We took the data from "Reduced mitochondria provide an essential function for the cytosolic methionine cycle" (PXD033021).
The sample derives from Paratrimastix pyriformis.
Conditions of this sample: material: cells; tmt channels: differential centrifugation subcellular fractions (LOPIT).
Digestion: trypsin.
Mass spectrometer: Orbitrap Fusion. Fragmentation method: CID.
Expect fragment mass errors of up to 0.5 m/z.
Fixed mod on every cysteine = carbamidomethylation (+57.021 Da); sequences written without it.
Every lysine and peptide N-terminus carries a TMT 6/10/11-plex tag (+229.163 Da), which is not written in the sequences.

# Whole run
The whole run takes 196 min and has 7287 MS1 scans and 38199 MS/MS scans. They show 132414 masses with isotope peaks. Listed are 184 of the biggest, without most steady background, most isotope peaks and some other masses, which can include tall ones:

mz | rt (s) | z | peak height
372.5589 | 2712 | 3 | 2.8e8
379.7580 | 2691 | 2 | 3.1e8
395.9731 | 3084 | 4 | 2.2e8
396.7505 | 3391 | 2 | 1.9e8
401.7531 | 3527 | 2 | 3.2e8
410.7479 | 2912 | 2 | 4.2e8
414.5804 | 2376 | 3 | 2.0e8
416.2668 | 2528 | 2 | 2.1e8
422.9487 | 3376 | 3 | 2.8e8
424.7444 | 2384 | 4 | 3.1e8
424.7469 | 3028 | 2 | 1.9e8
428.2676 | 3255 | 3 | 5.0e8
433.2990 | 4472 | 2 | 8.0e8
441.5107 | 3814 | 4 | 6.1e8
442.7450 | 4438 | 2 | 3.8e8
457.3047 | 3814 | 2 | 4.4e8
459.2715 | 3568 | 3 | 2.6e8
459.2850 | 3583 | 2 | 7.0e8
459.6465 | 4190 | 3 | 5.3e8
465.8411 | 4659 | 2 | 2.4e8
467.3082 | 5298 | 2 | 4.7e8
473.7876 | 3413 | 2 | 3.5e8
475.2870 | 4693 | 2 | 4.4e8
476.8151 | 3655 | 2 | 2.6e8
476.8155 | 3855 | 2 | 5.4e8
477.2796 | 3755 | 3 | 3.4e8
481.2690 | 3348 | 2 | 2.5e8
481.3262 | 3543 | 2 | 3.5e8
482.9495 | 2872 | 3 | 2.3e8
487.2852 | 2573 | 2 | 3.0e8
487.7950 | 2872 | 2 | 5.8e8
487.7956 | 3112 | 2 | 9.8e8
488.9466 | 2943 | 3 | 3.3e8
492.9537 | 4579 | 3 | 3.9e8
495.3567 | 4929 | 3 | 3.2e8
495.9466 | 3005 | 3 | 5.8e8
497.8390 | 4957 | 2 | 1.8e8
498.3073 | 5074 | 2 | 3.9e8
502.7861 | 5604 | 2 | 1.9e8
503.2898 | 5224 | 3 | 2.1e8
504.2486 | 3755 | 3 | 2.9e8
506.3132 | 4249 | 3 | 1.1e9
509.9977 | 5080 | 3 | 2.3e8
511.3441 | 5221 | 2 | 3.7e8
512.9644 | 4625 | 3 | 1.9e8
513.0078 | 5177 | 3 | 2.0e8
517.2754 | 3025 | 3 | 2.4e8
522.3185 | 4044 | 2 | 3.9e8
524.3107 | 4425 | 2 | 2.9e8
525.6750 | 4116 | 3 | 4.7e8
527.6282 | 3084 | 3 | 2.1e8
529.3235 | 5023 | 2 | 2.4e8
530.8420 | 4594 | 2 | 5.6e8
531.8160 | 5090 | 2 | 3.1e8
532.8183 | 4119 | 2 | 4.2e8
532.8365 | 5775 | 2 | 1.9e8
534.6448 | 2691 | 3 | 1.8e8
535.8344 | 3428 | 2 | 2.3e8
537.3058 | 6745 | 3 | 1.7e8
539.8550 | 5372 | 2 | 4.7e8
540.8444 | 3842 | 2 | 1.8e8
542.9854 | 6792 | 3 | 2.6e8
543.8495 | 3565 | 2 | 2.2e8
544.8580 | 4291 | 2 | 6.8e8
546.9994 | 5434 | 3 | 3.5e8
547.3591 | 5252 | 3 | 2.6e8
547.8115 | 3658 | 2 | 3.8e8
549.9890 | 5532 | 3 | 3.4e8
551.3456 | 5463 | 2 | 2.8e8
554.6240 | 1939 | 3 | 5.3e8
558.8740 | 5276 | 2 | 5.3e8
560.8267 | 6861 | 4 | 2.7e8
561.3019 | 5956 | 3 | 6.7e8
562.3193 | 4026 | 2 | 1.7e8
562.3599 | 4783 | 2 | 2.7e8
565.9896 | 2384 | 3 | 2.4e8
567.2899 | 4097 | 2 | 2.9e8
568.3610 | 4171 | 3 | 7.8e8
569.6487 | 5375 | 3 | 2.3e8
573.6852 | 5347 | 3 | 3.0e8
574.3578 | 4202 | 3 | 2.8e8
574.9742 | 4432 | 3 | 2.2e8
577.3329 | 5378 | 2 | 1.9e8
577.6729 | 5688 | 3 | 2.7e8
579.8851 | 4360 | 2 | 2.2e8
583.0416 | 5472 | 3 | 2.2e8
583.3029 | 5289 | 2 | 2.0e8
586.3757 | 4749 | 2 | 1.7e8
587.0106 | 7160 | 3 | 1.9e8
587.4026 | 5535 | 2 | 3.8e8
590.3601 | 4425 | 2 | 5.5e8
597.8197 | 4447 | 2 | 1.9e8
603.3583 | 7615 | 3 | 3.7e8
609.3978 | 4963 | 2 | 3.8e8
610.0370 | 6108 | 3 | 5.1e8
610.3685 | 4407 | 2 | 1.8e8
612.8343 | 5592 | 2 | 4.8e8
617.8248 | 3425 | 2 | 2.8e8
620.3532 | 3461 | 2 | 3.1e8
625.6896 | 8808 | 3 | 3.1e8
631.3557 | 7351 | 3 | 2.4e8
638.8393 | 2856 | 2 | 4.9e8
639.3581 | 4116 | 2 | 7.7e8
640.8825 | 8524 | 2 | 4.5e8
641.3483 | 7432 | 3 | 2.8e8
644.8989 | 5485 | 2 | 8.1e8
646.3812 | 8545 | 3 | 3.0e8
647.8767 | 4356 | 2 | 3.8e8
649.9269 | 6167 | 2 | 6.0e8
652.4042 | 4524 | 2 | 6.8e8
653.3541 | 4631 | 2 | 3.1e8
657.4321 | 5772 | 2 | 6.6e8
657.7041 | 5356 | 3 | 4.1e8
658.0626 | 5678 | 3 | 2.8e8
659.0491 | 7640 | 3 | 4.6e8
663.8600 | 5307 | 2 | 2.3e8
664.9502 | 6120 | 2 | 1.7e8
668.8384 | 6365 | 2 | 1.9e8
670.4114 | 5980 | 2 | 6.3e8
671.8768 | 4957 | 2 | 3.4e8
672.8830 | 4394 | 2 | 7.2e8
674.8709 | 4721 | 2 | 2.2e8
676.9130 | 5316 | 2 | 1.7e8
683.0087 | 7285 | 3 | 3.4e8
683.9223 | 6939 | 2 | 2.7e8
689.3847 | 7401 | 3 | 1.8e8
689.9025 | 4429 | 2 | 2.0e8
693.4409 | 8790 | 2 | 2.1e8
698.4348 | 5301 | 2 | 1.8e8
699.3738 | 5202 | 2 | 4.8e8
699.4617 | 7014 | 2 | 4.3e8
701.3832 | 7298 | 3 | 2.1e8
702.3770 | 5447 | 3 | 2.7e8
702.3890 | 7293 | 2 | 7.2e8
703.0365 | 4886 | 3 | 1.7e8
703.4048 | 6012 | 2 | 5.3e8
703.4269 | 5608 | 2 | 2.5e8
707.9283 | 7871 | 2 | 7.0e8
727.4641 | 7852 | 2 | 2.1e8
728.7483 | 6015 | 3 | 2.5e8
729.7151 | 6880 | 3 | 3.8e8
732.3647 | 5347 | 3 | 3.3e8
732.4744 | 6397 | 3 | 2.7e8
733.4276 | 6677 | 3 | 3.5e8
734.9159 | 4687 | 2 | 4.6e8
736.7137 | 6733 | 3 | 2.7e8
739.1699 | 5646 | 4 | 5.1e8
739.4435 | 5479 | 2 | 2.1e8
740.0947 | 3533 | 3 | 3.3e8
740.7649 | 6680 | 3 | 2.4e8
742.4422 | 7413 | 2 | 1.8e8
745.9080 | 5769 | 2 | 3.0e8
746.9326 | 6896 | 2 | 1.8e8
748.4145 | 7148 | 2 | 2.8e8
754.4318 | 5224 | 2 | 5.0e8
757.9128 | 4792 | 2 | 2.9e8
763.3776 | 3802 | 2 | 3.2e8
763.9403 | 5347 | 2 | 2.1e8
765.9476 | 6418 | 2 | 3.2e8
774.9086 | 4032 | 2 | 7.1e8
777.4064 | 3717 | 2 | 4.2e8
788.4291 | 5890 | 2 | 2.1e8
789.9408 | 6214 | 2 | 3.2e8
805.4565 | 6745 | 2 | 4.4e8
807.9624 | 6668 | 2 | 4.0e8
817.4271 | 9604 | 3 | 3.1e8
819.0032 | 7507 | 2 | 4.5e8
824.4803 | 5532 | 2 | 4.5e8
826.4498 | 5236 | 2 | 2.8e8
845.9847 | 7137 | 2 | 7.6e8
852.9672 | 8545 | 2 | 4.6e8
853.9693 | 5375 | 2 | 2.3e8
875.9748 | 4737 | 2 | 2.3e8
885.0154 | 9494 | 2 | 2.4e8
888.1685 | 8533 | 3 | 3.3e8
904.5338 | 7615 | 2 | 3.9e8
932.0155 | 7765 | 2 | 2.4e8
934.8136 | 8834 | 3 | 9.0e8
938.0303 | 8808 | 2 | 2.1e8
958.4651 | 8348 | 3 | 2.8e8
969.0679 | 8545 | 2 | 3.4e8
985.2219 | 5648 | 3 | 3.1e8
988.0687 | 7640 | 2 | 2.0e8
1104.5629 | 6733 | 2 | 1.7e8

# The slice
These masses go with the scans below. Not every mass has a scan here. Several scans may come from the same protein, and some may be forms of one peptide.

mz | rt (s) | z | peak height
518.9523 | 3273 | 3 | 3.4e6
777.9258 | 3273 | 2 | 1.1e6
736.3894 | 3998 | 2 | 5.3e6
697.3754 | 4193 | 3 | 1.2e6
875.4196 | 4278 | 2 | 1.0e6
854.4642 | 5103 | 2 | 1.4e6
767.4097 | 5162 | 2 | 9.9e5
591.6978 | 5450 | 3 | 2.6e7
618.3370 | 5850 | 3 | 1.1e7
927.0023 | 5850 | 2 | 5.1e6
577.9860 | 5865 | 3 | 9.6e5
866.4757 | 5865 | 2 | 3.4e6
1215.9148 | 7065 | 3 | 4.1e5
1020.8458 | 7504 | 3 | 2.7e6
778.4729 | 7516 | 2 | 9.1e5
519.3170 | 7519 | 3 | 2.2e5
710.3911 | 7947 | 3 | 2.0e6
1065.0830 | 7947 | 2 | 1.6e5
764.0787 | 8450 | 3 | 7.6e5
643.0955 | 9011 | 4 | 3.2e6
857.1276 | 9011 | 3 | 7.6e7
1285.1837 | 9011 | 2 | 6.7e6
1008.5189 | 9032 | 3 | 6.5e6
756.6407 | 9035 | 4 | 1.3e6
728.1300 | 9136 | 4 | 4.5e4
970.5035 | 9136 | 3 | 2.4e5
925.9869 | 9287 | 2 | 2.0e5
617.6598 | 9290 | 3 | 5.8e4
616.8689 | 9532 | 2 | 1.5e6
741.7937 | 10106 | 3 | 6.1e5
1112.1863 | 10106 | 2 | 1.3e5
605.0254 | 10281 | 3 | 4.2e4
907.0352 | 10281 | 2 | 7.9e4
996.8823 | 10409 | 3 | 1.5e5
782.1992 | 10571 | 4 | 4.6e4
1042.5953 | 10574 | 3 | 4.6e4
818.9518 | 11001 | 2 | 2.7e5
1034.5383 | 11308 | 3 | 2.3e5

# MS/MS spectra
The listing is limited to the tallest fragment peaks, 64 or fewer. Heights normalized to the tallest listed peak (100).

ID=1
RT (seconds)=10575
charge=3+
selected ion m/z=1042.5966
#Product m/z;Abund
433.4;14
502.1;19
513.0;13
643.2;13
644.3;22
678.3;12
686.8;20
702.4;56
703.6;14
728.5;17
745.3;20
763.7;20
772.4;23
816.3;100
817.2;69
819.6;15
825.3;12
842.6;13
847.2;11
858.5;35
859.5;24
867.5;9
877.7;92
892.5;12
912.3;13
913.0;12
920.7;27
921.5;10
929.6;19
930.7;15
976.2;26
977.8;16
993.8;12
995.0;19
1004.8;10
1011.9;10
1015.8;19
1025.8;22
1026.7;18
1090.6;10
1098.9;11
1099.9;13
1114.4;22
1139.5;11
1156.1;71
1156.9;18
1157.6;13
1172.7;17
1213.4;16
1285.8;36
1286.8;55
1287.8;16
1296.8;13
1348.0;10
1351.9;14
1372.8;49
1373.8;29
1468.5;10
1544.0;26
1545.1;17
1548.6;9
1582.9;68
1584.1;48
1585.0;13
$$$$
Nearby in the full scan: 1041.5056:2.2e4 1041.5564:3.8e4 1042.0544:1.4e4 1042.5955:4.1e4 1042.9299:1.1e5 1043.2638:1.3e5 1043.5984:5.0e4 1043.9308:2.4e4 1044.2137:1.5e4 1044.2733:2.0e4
Assigned peaks:
433.4 y2+
702.4 y5+
929.6 y7+
1544.0 y12+
772.4 y12++
877.7 y14++
745.3 b5+
858.5 b6+
1172.7 b9+
1285.8 b10+
1372.8 b11+
1582.9 b13+
1156.1 b19++
1296.8 b22++
703.6 y5+ iso1
859.5 b6+ iso1
1373.8 b11+ iso1
1545.1 y12+ iso1
1584.1 b13+ iso1
Top hit: AIVTMIGEQLSPIPFQEIINPATGK - fairly confident

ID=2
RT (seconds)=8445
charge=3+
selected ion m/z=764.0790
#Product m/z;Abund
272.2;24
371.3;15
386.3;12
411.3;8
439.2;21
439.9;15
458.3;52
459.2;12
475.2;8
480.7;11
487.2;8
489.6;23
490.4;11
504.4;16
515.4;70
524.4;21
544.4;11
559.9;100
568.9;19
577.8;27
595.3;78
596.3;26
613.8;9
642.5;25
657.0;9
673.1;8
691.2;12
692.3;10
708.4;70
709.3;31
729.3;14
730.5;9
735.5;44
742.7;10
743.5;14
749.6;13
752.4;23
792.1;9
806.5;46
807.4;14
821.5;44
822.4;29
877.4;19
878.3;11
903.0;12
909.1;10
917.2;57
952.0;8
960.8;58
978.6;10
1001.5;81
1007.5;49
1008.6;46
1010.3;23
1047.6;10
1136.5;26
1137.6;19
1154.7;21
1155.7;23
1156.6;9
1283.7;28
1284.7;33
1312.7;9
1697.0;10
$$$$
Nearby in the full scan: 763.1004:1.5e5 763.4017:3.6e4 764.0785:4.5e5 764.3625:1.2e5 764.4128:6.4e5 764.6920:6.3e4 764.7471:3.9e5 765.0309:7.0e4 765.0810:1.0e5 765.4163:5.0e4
Assigned peaks:
272.2 y2+
371.3 y3+
458.3 y4+
595.3 y5+
708.4 y6+
821.5 y7+
411.3 y7++
1007.5 y8+
504.4 y8++
1154.7 y9+
577.8 y9++
613.8 y10++
1312.7 y11+
657.0 y11++
742.7 y13++
386.3 b2+
487.2 b3+
544.4 b4+
806.5 b6+
877.4 b7+
439.2 b7++
978.6 b8+
1136.5 b10+
1283.7 b11+
642.5 b11++
735.5 b12++
792.1 b13++
917.2 b15++
960.8 b16++
1010.3 b17++
524.4 b9-H2O++
559.9 b10-H2O++
568.9 b10++ or y9-H2O++
459.2 y4+ iso1
596.3 y5+ iso1
709.3 y6+ iso1
807.4 b6+ iso1
822.4 y7+ iso1
878.3 b7+ iso1
1137.6 b10+ iso1
Top hit: GVTGFDATSAFWILHSVPR - confident

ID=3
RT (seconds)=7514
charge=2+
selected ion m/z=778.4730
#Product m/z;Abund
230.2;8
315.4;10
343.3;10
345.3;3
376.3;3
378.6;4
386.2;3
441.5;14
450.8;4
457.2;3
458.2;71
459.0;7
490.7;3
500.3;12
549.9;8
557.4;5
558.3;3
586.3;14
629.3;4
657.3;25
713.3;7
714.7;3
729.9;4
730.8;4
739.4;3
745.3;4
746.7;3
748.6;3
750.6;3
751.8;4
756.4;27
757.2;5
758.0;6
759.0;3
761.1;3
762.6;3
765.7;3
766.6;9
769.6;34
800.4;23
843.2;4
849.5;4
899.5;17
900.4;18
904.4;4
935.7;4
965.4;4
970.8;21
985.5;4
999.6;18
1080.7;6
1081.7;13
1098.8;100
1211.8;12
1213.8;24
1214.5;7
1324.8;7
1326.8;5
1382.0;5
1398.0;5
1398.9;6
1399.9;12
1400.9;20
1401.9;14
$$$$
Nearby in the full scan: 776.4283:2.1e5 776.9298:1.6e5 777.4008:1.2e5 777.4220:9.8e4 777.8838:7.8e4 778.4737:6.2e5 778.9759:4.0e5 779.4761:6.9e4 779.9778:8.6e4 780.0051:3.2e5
Assigned peaks:
345.3 y3+
557.4 y5+
713.3 y7+
800.4 y8+
899.5 y9+
970.8 y10+
1098.8 y11+
549.9 y11++
1213.8 y12+
343.3 b1+
586.3 b3+
657.3 b4+
756.4 b5+
900.4 b7+
999.6 b8+
1211.8 b10+
1324.8 b11+
1382.0 b12+
739.4 b5-NH3+
315.4 a1+
629.3 a4+
458.2 y4+ or b2+
1081.7 b9-NH3+ or y11-NH3+
769.6 parent-H2O++
Top hit: LDQAVSGVVLLGR - confident

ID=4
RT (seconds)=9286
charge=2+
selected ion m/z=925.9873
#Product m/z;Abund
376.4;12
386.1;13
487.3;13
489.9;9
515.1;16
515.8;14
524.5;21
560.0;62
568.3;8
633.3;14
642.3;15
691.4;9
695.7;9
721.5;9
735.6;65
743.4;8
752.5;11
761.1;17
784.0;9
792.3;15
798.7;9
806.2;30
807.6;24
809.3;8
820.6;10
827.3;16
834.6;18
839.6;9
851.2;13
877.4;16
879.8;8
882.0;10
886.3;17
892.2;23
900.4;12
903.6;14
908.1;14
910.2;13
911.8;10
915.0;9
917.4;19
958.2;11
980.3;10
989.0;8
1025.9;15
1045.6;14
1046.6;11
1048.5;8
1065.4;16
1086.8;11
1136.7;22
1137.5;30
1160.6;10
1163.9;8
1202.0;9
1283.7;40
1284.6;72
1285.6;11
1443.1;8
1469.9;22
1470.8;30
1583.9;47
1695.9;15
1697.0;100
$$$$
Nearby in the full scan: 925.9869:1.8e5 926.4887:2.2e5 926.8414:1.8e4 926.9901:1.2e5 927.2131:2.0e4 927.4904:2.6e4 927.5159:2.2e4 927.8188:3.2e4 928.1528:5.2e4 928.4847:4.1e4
Relative to scan 2, this peptide measures about 439.26 Da lighter. Recurring here: scan 2's b2+, b3+, b6+, b7+, b10+ and b11+. Shifted by that mass: scan 2's y8+ to 568.3 (y4+ here).
Assigned peaks:
568.3 y4+
1045.6 y9+
1160.6 y10+
386.1 b2+
487.3 b3+
691.4 b5+
806.2 b6+
877.4 b7+
1065.4 b9+
1136.7 b10+
1283.7 b11+
1469.9 b12+
1695.9 b14+
1046.6 y9+ iso1
Top hit: GVTGFDATSAFWILH - confident

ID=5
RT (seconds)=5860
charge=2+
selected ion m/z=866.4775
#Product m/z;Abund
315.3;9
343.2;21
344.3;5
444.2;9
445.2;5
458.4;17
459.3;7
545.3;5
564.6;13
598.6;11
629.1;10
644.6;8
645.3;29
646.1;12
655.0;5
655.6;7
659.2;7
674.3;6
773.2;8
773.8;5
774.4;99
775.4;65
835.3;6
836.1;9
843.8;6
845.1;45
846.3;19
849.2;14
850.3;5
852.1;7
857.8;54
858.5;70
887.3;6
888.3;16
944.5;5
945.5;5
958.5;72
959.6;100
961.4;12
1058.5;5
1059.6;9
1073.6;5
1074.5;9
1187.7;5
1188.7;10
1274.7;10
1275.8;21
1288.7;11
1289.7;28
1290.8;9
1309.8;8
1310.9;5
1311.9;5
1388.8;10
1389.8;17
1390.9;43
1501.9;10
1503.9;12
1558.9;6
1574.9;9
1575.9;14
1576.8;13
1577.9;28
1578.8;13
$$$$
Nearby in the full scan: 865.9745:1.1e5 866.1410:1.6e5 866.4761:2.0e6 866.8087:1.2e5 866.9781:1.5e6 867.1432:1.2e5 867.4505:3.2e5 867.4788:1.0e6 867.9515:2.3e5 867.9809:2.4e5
Assigned peaks:
458.4 y4+
674.3 y6+
958.5 y9+
1073.6 y10+
1187.7 y11+
1288.7 y12+
645.3 y12++
1389.8 y13+
343.2 b1+
444.2 b2+
545.3 b3+
774.4 b5+
944.5 b7+
1058.5 b8+
1274.7 b10+
315.3 a1+
857.8 parent-H2O++
775.4 b5+ iso1
Top hit: LTTNDLGNSELIGR - confident

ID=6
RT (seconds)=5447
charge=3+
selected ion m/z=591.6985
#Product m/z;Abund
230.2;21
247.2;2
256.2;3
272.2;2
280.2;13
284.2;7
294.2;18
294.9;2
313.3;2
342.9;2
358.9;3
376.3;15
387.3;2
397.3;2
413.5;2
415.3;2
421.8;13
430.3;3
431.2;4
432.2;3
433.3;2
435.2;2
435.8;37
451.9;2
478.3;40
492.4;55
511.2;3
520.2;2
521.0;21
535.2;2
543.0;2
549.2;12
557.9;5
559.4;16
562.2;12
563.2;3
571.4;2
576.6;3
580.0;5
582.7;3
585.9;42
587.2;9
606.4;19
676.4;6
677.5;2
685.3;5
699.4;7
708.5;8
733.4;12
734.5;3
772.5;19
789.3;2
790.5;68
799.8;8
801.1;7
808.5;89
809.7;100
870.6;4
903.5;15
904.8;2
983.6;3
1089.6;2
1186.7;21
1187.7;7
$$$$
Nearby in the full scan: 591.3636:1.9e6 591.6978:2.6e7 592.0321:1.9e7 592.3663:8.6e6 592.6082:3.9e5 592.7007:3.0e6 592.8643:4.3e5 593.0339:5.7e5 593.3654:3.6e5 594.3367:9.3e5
Assigned peaks:
376.3 y1+
562.2 y2+
676.4 y3+
733.4 y4+
790.5 y5+
903.5 y6+
1089.6 y7+
1186.7 y8+
587.2 b1+
294.2 b1++
342.9 b2++
870.6 b3+
435.8 b3++
983.6 b4+
492.4 b4++
521.0 b5++
549.2 b6++
606.4 b7++
699.4 b8++
559.4 a1+
585.9 parent-H2O+++
563.2 y2+ iso1
677.5 y3+ iso1
734.5 y4+ iso1
1187.7 y8+ iso1
Top hit: KPWIGGNWK - confident

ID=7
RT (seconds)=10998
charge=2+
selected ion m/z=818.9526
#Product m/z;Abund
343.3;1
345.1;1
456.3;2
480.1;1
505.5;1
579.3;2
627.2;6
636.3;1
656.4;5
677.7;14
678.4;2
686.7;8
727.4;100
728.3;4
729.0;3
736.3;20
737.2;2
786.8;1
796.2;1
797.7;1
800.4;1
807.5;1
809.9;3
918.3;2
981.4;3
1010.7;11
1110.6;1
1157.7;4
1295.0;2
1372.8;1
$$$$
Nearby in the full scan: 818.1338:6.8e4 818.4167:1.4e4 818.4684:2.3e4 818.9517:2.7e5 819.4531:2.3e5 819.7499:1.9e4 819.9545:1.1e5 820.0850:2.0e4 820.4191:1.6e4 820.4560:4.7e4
Assigned peaks:
627.2 y6+
981.4 y9+
656.4 b4+
1010.7 b7+
1157.7 b8+
1372.8 b11+
809.9 parent-H2O++
Top hit: ILAEPAWFGGTVF - fairly confident

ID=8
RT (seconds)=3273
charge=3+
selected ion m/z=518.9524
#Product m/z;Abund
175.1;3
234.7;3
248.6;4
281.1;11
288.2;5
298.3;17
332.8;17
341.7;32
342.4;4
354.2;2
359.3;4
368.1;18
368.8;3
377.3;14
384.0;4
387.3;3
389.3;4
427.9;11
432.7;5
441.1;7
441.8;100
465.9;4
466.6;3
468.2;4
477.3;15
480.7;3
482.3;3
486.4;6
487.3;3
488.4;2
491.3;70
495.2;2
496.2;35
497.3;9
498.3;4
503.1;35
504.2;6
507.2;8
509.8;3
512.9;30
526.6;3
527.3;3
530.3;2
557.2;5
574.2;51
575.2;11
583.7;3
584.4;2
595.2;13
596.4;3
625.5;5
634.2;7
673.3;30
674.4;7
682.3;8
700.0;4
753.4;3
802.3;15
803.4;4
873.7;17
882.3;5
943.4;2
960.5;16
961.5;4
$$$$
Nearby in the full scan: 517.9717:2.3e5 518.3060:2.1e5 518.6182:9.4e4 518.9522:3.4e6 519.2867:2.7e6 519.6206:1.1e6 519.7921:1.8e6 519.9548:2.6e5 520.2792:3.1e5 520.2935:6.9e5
Assigned peaks:
175.1 y1+
288.2 y2+
389.3 y3+
503.1 y4+
574.2 y5+
673.3 y6+
802.3 y7+
960.5 y9+
480.7 y9++
530.3 y10++
359.3 b1+
496.2 b2+
248.6 b2++
595.2 b3+
298.3 b3++
682.3 b4+
341.7 b4++
753.4 b5+
377.3 b5++
882.3 b6+
441.8 b6++
491.3 b7++
634.2 b10++
557.2 y5-NH3+
943.4 y9-NH3+
332.8 b4-H2O++
368.1 b5-H2O++
468.2 a2+
512.9 parent-H2O+++
497.3 b2+ iso1
504.2 y4+ iso1
575.2 y5+ iso1
596.4 b3+ iso1
674.4 y6+ iso1
803.4 y7+ iso1
961.5 y9+ iso1
Top hit: EHVSAEVANTIR - confident

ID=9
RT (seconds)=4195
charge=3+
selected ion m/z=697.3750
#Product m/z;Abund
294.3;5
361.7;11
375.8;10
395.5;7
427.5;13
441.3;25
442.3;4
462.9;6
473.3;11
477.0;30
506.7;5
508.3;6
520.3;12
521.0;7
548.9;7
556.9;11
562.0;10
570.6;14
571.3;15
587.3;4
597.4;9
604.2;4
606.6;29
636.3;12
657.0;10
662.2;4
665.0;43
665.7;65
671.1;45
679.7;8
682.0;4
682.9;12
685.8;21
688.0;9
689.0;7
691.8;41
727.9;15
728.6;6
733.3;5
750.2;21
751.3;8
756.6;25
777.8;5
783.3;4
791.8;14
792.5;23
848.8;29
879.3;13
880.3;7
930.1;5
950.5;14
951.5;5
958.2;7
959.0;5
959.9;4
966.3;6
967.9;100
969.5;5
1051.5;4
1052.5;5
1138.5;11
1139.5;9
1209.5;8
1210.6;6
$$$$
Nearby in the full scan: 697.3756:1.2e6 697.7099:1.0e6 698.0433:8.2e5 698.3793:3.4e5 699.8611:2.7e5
Assigned peaks:
508.3 y4+
636.3 y6+
750.2 y7+
879.3 y8+
950.5 y9+
1051.5 y10+
1138.5 y11+
1209.5 y12+
587.3 b1+
294.3 b1++
441.3 b3++
477.0 b4++
520.3 b5++
571.3 b6++
606.6 b7++
727.9 b9++
756.6 b10++
791.8 b11++
848.8 b12++
930.1 b13++
597.4 b7-H2O++
375.8 y7++ or b2++
671.1 b8++ or y13++
751.3 y7+ iso1
880.3 y8+ iso1
951.5 y9+ iso1
1139.5 y11+ iso1
1210.6 y12+ iso1
Top hit: KYMASTAENGALYGR - confident

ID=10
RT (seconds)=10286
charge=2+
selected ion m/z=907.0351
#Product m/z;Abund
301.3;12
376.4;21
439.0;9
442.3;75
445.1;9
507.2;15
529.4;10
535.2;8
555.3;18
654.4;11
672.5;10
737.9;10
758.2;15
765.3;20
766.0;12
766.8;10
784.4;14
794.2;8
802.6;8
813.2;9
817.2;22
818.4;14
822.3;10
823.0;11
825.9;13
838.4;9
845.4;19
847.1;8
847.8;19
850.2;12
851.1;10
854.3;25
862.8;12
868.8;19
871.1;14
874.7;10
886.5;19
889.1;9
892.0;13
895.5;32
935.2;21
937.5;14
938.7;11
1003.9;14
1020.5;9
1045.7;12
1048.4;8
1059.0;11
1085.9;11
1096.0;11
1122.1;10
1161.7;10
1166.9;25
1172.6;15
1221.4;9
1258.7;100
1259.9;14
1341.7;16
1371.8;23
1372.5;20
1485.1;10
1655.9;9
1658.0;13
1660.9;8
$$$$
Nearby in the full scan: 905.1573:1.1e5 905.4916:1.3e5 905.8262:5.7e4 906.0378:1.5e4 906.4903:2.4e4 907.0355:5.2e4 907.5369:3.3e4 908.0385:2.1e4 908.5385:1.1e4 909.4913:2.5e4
Assigned peaks:
935.2 y7+
1048.4 y8+
1161.7 y9+
1258.7 y10+
1371.8 y11+
442.3 b2+
555.3 b3+
765.3 b5+
758.2 y6-NH3+
1020.5 b7-H2O+
301.3 a1+
Top hit: VILPLLCWTELAR - confident

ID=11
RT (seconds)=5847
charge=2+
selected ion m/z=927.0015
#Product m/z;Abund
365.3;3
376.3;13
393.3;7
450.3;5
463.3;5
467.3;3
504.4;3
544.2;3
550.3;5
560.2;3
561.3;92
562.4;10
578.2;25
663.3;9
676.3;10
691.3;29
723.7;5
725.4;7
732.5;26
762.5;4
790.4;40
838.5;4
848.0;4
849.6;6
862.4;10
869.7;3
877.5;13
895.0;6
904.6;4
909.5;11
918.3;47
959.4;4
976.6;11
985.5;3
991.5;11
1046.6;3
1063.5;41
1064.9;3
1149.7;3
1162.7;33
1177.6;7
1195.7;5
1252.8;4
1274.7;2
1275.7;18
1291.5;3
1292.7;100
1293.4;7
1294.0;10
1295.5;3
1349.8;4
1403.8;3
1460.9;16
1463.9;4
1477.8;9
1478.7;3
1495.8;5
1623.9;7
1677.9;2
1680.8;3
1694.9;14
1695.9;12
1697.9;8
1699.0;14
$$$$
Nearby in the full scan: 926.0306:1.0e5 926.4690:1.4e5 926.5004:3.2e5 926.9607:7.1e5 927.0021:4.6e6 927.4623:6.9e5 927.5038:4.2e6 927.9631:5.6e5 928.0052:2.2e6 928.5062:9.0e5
Assigned peaks:
376.3 y1+
504.4 y2+
561.3 y3+
676.3 y4+
862.4 y5+
976.6 y6+
1063.5 y7+
1162.7 y8+
1275.7 y9+
1403.8 y10+
1460.9 y11+
393.3 b1+
450.3 b2+
578.2 b3+
691.3 b4+
790.4 b5+
877.5 b6+
991.5 b7+
1177.6 b8+
1292.7 b9+
1349.8 b10+
1477.8 b11+
544.2 y3-NH3+
959.4 y6-NH3+
1046.6 y7-NH3+
560.2 b3-H2O+
1274.7 b9-H2O+
365.3 a1+
550.3 a3+
663.3 a4+
762.5 a5+
849.6 a6+
1149.7 a8+
918.3 parent-H2O++
562.4 y3+ iso1
1478.7 b11+ iso1
Top hit: YGQIVSNWDGQK - confident

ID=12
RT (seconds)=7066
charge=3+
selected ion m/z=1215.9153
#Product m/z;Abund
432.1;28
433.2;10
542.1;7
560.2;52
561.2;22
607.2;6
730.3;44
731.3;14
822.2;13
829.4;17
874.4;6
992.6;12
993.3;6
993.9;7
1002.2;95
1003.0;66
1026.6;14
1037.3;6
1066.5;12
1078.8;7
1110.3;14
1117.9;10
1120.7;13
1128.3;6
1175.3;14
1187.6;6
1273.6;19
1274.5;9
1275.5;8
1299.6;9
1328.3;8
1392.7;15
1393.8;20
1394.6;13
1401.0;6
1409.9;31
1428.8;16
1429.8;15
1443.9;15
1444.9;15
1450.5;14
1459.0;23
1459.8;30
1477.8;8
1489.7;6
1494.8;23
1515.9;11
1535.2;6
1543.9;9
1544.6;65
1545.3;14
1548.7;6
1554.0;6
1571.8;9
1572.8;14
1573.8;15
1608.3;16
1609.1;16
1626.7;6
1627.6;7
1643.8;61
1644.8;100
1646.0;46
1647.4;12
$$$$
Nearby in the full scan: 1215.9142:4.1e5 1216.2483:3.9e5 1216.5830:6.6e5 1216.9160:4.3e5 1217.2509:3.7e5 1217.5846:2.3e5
Assigned peaks:
432.1 y3+
560.2 y4+
730.3 y6+
829.4 y7+
1392.7 y12+
1548.7 y14+
874.4 y16++
1002.2 y19++
1037.3 y20++
1066.5 y21++
607.2 b3+
1026.6 b7+
1299.6 b9+
1428.8 b10+
1643.8 b13+
1459.0 b26++
1543.9 b28++
542.1 y4-H2O+
1626.7 b13-NH3+
1647.4 b30-H2O++
433.2 y3+ iso1
561.2 y4+ iso1
731.3 y6+ iso1
1429.8 b10+ iso1
1627.6 b13-NH3+ iso1
Top hit: DVYTNGFCLESGAPGTAQGVGSQQYVAVQPCR - confident

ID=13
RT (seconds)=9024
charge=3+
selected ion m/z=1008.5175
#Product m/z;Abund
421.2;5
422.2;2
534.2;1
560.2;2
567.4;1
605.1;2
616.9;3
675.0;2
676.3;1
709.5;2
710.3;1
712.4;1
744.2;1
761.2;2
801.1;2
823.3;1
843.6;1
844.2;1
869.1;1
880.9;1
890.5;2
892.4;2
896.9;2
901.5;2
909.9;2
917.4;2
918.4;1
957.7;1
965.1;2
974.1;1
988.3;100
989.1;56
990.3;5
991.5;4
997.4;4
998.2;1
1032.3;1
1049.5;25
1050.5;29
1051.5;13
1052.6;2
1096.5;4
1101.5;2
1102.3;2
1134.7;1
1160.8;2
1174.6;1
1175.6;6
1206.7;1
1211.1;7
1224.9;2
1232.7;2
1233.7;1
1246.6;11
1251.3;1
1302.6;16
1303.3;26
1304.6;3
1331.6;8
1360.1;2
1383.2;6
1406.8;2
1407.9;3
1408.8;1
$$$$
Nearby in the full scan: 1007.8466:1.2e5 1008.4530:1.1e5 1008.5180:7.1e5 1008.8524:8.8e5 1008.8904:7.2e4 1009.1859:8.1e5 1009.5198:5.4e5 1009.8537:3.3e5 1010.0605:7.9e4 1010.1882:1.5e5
Assigned peaks:
421.2 y3+
1049.5 y9+
1406.8 y10+
896.9 y15++
616.9 b9++
988.3 b15++
1101.5 b17++
1302.6 b21++
422.2 y3+ iso1
Top hit: CPDVDGFLVGGASLKPEFAAICQN - fairly confident

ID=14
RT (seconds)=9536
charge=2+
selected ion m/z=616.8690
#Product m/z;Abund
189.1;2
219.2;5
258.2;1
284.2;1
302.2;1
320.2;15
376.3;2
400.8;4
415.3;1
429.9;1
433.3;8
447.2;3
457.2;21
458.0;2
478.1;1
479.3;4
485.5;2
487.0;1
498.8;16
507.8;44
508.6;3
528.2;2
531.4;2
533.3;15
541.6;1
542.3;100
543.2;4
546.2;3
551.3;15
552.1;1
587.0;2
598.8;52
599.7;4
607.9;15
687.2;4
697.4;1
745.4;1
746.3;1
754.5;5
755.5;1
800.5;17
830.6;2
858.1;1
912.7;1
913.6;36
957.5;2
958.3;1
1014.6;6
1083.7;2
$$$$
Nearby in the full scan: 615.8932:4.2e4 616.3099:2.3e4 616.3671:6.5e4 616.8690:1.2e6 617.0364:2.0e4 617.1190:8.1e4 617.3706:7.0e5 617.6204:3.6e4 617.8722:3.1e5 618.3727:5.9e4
Assigned peaks:
219.2 y2+
320.2 y3+
433.3 y4+
546.2 y5+
800.5 b6+
913.6 b7+
1014.6 b8+
607.9 parent-H2O++
Top hit: ASVEALITSL - confident

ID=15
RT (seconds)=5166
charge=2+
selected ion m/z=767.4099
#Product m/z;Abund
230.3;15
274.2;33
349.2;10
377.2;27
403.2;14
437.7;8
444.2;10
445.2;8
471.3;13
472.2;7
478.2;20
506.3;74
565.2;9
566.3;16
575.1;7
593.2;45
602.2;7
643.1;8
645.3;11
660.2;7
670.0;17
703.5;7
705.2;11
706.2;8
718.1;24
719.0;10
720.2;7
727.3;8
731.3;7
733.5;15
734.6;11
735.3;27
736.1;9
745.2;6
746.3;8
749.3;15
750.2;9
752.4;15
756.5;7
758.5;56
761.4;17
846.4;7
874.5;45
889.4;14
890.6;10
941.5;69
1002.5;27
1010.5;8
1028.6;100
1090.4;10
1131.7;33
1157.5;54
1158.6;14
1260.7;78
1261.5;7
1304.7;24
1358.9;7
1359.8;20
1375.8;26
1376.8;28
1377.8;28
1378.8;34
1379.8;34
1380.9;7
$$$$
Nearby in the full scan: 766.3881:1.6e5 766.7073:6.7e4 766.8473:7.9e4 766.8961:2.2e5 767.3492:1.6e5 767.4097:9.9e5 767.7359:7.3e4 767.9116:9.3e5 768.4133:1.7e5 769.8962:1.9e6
Assigned peaks:
274.2 y2+
403.2 y3+
660.2 y5+
941.5 y8+
471.3 y8++
1028.6 y9+
1157.5 y10+
377.2 b1+
506.3 b2+
593.2 b3+
761.4 b5+
874.5 b6+
1002.5 b7+
1131.7 b8+
1260.7 b9+
1359.8 b10+
756.5 y6-NH3+
1010.5 y9-H2O+
349.2 a1+
478.2 a2+
565.2 a3+
846.4 a6+
758.5 parent-H2O++
1158.6 y10+ iso1
1261.5 b9+ iso1
Top hit: FESPALQEEVR - confident

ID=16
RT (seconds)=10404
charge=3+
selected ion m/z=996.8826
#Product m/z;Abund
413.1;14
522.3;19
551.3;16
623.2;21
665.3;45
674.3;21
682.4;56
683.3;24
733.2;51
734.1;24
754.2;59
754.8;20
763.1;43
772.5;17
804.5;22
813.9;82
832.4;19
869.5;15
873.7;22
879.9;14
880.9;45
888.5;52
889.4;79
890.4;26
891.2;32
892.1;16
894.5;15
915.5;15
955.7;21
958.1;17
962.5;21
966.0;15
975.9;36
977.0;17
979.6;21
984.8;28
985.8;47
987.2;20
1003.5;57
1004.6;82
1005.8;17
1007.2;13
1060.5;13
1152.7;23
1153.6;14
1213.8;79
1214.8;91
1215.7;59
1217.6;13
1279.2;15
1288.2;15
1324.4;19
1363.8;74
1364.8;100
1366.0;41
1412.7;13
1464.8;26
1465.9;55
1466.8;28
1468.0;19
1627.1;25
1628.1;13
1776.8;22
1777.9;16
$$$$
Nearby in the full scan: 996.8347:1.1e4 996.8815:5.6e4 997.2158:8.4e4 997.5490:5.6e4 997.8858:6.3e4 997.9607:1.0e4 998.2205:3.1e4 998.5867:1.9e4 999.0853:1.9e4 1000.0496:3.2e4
Assigned peaks:
1152.7 y10+
1363.8 y12+
682.4 y12++
1464.8 y13+
733.2 y13++
888.5 y16++
551.3 b3+
1003.5 b7+
1213.8 b9+
763.1 b12++
813.9 b13++
984.8 y18-H2O++
754.2 b12-H2O++
1153.6 y10+ iso1
Top hit: TGYLPEIPLPTITPNPEVFTYAGLR - fairly confident

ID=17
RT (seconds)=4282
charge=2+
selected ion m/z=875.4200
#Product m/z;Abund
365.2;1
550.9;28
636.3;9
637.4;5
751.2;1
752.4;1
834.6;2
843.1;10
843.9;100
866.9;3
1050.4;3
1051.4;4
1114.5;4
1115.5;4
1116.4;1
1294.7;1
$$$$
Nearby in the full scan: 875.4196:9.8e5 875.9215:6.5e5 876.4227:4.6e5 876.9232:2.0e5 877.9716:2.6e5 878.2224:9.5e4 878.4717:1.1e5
Assigned peaks:
636.3 y6+
1114.5 b8+
365.2 a1+
Top hit: YM[Oxidation]ASTAEN[Deamidated]GALYGR - tentative

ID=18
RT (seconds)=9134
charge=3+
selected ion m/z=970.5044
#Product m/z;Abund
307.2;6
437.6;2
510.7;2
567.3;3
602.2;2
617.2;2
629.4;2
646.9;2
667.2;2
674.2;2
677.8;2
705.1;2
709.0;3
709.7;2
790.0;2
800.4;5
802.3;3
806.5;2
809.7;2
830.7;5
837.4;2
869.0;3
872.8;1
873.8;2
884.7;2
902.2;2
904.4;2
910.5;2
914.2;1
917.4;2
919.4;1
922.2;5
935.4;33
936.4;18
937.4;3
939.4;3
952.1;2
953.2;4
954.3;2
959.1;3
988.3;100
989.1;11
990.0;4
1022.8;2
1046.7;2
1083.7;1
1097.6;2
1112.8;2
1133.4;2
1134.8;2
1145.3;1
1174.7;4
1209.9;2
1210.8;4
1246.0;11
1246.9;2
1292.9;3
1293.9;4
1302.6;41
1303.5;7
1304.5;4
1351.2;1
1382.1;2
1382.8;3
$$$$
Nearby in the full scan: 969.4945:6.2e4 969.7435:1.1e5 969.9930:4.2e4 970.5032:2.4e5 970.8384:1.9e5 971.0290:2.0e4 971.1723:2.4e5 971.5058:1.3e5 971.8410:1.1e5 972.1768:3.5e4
Relative to scan 13, this peptide measures about 114.04 Da lighter. The peaks in common include scan 13's b15++ and b21++. Moved by the same mass: that scan's y3+ to 307.2 (y2+ here), y9+ to 935.4 (y8+ here), y10+ to 1292.9 (y9+ here).
Assigned peaks:
307.2 y2+
935.4 y8+
1292.9 y9+
1133.4 b8+
988.3 b15++
1174.7 b18++
1246.0 b20++
1302.6 b21++
800.4 b14-H2O++
936.4 y8+ iso1
Top hit: CPDVDGFLVGGASLKPEFAAICQ - confident

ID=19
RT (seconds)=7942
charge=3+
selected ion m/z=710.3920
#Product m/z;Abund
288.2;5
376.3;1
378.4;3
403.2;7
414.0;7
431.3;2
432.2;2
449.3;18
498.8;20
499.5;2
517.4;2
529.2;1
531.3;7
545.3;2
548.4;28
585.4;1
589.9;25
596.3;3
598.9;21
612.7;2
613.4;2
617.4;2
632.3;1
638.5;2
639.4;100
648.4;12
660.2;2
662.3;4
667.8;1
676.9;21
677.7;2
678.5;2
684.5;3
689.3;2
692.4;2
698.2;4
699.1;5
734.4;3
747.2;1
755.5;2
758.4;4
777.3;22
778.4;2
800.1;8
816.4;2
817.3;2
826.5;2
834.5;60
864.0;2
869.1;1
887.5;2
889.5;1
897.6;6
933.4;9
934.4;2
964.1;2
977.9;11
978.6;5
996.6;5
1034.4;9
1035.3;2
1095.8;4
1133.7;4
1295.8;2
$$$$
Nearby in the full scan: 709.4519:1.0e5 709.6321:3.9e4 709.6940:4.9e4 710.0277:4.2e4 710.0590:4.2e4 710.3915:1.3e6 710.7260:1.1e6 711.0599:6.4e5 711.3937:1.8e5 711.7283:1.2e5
Assigned peaks:
288.2 y2+
403.2 y3+
531.3 y4+
662.3 y5+
777.3 y6+
834.5 y7+
933.4 y8+
1034.4 y9+
1133.7 y10+
684.5 b6+
826.5 b8+
897.6 b9+
449.3 b9++
996.6 b10+
498.8 b10++
1095.8 b11+
548.4 b11++
598.9 b12++
1295.8 b13+
648.4 b13++
676.9 b14++
734.4 b15++
800.1 b16++
977.9 b19++
816.4 y7-H2O+
589.9 b12-H2O++
639.4 b13-H2O++
778.4 y6+ iso1
817.3 y7-H2O+ iso1
934.4 y8+ iso1
1035.3 y9+ iso1
Top hit: GAIGGVAAAVVTVGDMQDIR - confident

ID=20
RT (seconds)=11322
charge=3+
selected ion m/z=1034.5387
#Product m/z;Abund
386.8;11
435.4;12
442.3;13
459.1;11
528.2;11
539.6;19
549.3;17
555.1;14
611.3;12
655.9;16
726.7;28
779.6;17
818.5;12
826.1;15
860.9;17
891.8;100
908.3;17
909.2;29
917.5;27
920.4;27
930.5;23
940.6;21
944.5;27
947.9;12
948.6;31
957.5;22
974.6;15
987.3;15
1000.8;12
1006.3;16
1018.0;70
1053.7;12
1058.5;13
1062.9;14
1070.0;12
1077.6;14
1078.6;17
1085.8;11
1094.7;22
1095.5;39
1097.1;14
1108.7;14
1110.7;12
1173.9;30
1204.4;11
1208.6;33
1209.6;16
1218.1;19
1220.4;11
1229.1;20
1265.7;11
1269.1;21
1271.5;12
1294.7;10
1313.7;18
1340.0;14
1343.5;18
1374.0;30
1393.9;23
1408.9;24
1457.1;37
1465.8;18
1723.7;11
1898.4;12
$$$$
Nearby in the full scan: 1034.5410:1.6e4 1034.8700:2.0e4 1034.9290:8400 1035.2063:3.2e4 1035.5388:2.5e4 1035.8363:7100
Assigned peaks: nothing assigned
Top hit: no peptide assigned

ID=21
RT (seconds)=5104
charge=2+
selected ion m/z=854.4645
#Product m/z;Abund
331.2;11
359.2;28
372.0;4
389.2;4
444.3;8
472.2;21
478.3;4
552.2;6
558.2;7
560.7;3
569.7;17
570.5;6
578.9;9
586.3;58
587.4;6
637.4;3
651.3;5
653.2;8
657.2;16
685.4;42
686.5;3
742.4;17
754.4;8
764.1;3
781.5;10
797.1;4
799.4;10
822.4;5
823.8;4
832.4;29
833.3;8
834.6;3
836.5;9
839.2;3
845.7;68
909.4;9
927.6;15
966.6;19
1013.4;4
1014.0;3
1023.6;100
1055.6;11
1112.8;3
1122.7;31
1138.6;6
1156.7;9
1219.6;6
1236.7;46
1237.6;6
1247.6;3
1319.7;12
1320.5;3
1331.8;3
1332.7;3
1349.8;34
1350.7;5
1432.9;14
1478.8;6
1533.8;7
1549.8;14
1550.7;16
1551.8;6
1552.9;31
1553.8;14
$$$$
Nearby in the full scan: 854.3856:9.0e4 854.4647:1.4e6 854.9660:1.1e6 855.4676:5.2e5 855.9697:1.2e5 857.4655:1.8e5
Assigned peaks:
389.2 y3+
552.2 y4+
653.2 y5+
909.4 y8+
966.6 y9+
1023.6 y10+
1122.7 y11+
1236.7 y12+
1349.8 y13+
359.2 b1+
472.2 b2+
586.3 b3+
685.4 b4+
742.4 b5+
799.4 b6+
927.6 b8+
1055.6 b9+
1156.7 b10+
1319.7 b11+
1432.9 b12+
1533.8 b13+
834.6 y7-H2O+
1219.6 y12-NH3+
1331.8 y13-H2O+
1332.7 y13-NH3+
1138.6 b10-H2O+
331.2 a1+
444.3 a2+
558.2 a3+
781.5 y6+ or b6-H2O+
845.7 parent-H2O++
587.4 b3+ iso1
686.5 b4+ iso1
1237.6 y12+ iso1
1320.5 b11+ iso1
1350.7 y13+ iso1
Top hit: ELNVGGGAQTYITR - confident

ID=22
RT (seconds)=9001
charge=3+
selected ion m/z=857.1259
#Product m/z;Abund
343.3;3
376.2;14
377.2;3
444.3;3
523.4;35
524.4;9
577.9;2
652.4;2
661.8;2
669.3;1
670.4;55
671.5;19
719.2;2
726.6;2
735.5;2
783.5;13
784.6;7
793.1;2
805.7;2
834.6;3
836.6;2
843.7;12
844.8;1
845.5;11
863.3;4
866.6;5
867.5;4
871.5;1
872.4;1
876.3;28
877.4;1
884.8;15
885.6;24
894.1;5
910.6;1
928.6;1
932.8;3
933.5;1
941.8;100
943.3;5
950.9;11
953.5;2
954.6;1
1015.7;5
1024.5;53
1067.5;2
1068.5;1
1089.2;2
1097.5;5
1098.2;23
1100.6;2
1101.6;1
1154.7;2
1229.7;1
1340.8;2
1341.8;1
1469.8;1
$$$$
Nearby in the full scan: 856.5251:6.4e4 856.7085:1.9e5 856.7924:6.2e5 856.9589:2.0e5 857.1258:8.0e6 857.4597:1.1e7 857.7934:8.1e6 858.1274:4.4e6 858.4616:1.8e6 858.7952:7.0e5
Assigned peaks:
376.2 y1+
523.4 y2+
783.5 y4+
1100.6 y7+
343.3 b1+
444.3 b2+
577.9 b9++
1469.8 b11+
735.5 b11++
894.1 b14++
1097.5 b17++
834.6 b13-H2O++
670.4 b4+ or y3+
843.7 b13++ or y12-H2O++
884.8 b14-H2O++ or y5+
950.9 y14++ or b15++
377.2 y1+ iso1
524.4 y2+ iso1
784.6 y4+ iso1
1101.6 y7+ iso1
Top hit: LTPEPVSNSWEDTTLFFK - confident

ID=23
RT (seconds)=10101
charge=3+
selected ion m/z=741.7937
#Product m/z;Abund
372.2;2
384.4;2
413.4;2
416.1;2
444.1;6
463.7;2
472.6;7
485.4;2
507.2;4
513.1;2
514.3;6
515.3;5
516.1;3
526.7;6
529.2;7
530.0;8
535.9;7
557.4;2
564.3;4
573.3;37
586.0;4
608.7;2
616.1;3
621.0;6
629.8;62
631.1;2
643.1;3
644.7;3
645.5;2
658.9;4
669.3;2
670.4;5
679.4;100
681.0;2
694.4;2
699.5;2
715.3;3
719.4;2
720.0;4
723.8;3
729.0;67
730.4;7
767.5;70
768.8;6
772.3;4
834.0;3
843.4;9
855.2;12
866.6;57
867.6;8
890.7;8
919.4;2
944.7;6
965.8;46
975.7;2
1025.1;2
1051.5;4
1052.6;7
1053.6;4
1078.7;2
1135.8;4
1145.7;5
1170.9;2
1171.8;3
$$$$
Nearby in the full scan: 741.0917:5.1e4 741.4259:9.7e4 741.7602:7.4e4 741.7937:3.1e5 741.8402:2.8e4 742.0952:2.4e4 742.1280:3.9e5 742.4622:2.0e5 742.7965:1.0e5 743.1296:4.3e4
Assigned peaks:
557.4 y5+
767.5 y7+
866.6 y8+
965.8 y9+
1078.7 y10+
1135.8 y11+
372.2 b2+
485.4 b3+
730.4 b6+
843.4 b7+
944.7 b8+
1145.7 b11+
573.3 b11++
629.8 b12++
679.4 b13++
729.0 b14++
867.6 y8+ iso1
Top hit: AALGTSLTSGGLVVPLLGLVR - confident

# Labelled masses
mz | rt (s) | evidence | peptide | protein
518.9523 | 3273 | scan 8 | EHVSAEVANTIR | TPI
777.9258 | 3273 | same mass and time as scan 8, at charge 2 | EHVSAEVANTIR | TPI
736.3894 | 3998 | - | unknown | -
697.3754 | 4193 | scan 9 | KYMASTAENGALYGR | Profilin (A0ABQ8UHU8)
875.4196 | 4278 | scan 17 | YM[Oxidation]ASTAEN[Deamidated]GALYGR (uncertain) | Profilin (A0ABQ8UHU8), if the peptide is right
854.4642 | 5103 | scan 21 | ELNVGGGAQTYITR | Profilin (A0ABQ8UHU8)
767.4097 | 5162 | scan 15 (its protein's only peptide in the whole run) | FESPALQEEVR | GTP cyclohydrolase II (A0ABQ8USU8) (rests on one peptide)
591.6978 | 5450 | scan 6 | KPWIGGNWK | TPI
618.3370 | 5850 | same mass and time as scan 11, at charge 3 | YGQIVSNWDGQK | DOMON domain-containing protein (A0ABQ8UWN4)
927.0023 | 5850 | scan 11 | YGQIVSNWDGQK | DOMON domain-containing protein (A0ABQ8UWN4)
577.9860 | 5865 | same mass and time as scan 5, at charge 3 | LTTNDLGNSELIGR | Pyrophosphate--fructose 6-phosphate 1-phosphotransferase (A0ABQ8UDD2)
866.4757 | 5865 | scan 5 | LTTNDLGNSELIGR | Pyrophosphate--fructose 6-phosphate 1-phosphotransferase (A0ABQ8UDD2)
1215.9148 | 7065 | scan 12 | DVYTNGFCLESGAPGTAQGVGSQQYVAVQPCR | DOMON domain-containing protein (A0ABQ8UWN4)
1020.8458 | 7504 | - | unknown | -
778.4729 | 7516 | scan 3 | LDQAVSGVVLLGR | RNA pseudouridine synthase 7 (A0ABQ8UN11)
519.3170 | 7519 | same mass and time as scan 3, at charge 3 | LDQAVSGVVLLGR | RNA pseudouridine synthase 7 (A0ABQ8UN11)
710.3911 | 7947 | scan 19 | GAIGGVAAAVVTVGDMQDIR | DOMON domain-containing protein (A0ABQ8UWN4)
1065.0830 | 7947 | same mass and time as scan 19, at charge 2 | GAIGGVAAAVVTVGDMQDIR | DOMON domain-containing protein (A0ABQ8UWN4)
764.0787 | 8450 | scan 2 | GVTGFDATSAFWILHSVPR | Deoxyribonuclease II family protein (A0ABQ8UXV4)
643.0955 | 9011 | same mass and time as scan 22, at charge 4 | LTPEPVSNSWEDTTLFFK | DOMON domain-containing protein (A0ABQ8UWN4)
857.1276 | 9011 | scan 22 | LTPEPVSNSWEDTTLFFK | DOMON domain-containing protein (A0ABQ8UWN4)
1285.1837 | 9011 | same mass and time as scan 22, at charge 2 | LTPEPVSNSWEDTTLFFK | DOMON domain-containing protein (A0ABQ8UWN4)
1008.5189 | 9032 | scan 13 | CPDVDGFLVGGASLKPEFAAICQN | TPI
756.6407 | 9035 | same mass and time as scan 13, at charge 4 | CPDVDGFLVGGASLKPEFAAICQN | TPI
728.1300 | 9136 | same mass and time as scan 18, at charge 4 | CPDVDGFLVGGASLKPEFAAICQ | TPI
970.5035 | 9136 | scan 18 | CPDVDGFLVGGASLKPEFAAICQ | TPI
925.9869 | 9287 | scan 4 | GVTGFDATSAFWILH | Deoxyribonuclease II family protein (A0ABQ8UXV4)
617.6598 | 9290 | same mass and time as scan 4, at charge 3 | GVTGFDATSAFWILH | Deoxyribonuclease II family protein (A0ABQ8UXV4)
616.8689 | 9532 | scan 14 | ASVEALITSL | TPI
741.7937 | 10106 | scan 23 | AALGTSLTSGGLVVPLLGLVR | DUF913 domain-containing protein (A0ABQ8U504)
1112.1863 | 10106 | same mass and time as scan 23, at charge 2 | AALGTSLTSGGLVVPLLGLVR | DUF913 domain-containing protein (A0ABQ8U504)
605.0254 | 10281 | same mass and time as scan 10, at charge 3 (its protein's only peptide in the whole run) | VILPLLCWTELAR | Alpha-1,3-glucosyltransferase (A0ABQ8UE92) (rests on one peptide)
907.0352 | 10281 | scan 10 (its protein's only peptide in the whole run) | VILPLLCWTELAR | Alpha-1,3-glucosyltransferase (A0ABQ8UE92) (rests on one peptide)
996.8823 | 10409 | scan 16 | TGYLPEIPLPTITPNPEVFTYAGLR | RNA pseudouridine synthase 7 (A0ABQ8UN11)
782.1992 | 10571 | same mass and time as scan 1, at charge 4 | AIVTMIGEQLSPIPFQEIINPATGK | Pyrophosphate--fructose 6-phosphate 1-phosphotransferase (A0ABQ8UDD2)
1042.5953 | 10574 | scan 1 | AIVTMIGEQLSPIPFQEIINPATGK | Pyrophosphate--fructose 6-phosphate 1-phosphotransferase (A0ABQ8UDD2)
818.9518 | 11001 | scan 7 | ILAEPAWFGGTVF | DUF913 domain-containing protein (A0ABQ8U504)
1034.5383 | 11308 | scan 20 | unknown | -

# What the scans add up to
- Scans 1 and 5: 2 peptides of Pyrophosphate--fructose 6-phosphate 1-phosphotransferase (PAPYR_9092, A0ABQ8UDD2). These scans cover residues 358-382 and 405-418 of its 517 residues.
- Scans 2 and 4: 2 peptides of Deoxyribonuclease II family protein (PAPYR_2179, A0ABQ8UXV4). These scans cover residues 404-422 of its 633 residues.
- Scans 3 and 16: 2 peptides of RNA pseudouridine synthase 7 (PAPYR_5402, A0ABQ8UN11). These scans cover residues 46-70 and 201-213 of its 629 residues.
- Scans 6, 8, 13, 14 and 18: 5 peptides of Triosephosphate isomerase (TPI, A0SNX0). These scans cover residues 6-14, 20-29, 197-208 and 226-249 of its 256 residues.
- Scans 7 and 23: 2 peptides of DUF913 domain-containing protein (PAPYR_10854, A0ABQ8U504). These scans cover residues 447-467 and 594-606 of its 715 residues.
- Scans 9 and 21: 2 peptides of Profilin (PAPYR_7063, A0ABQ8UHU8). These scans cover residues 57-70 and 85-99 of its 146 residues. Scan 17 may belong here too.
- Scans 11, 12, 19 and 22: 4 peptides of DOMON domain-containing protein (PAPYR_83, A0ABQ8UWN4). These scans cover residues 32-75, 81-100 and 174-191 of its 278 residues.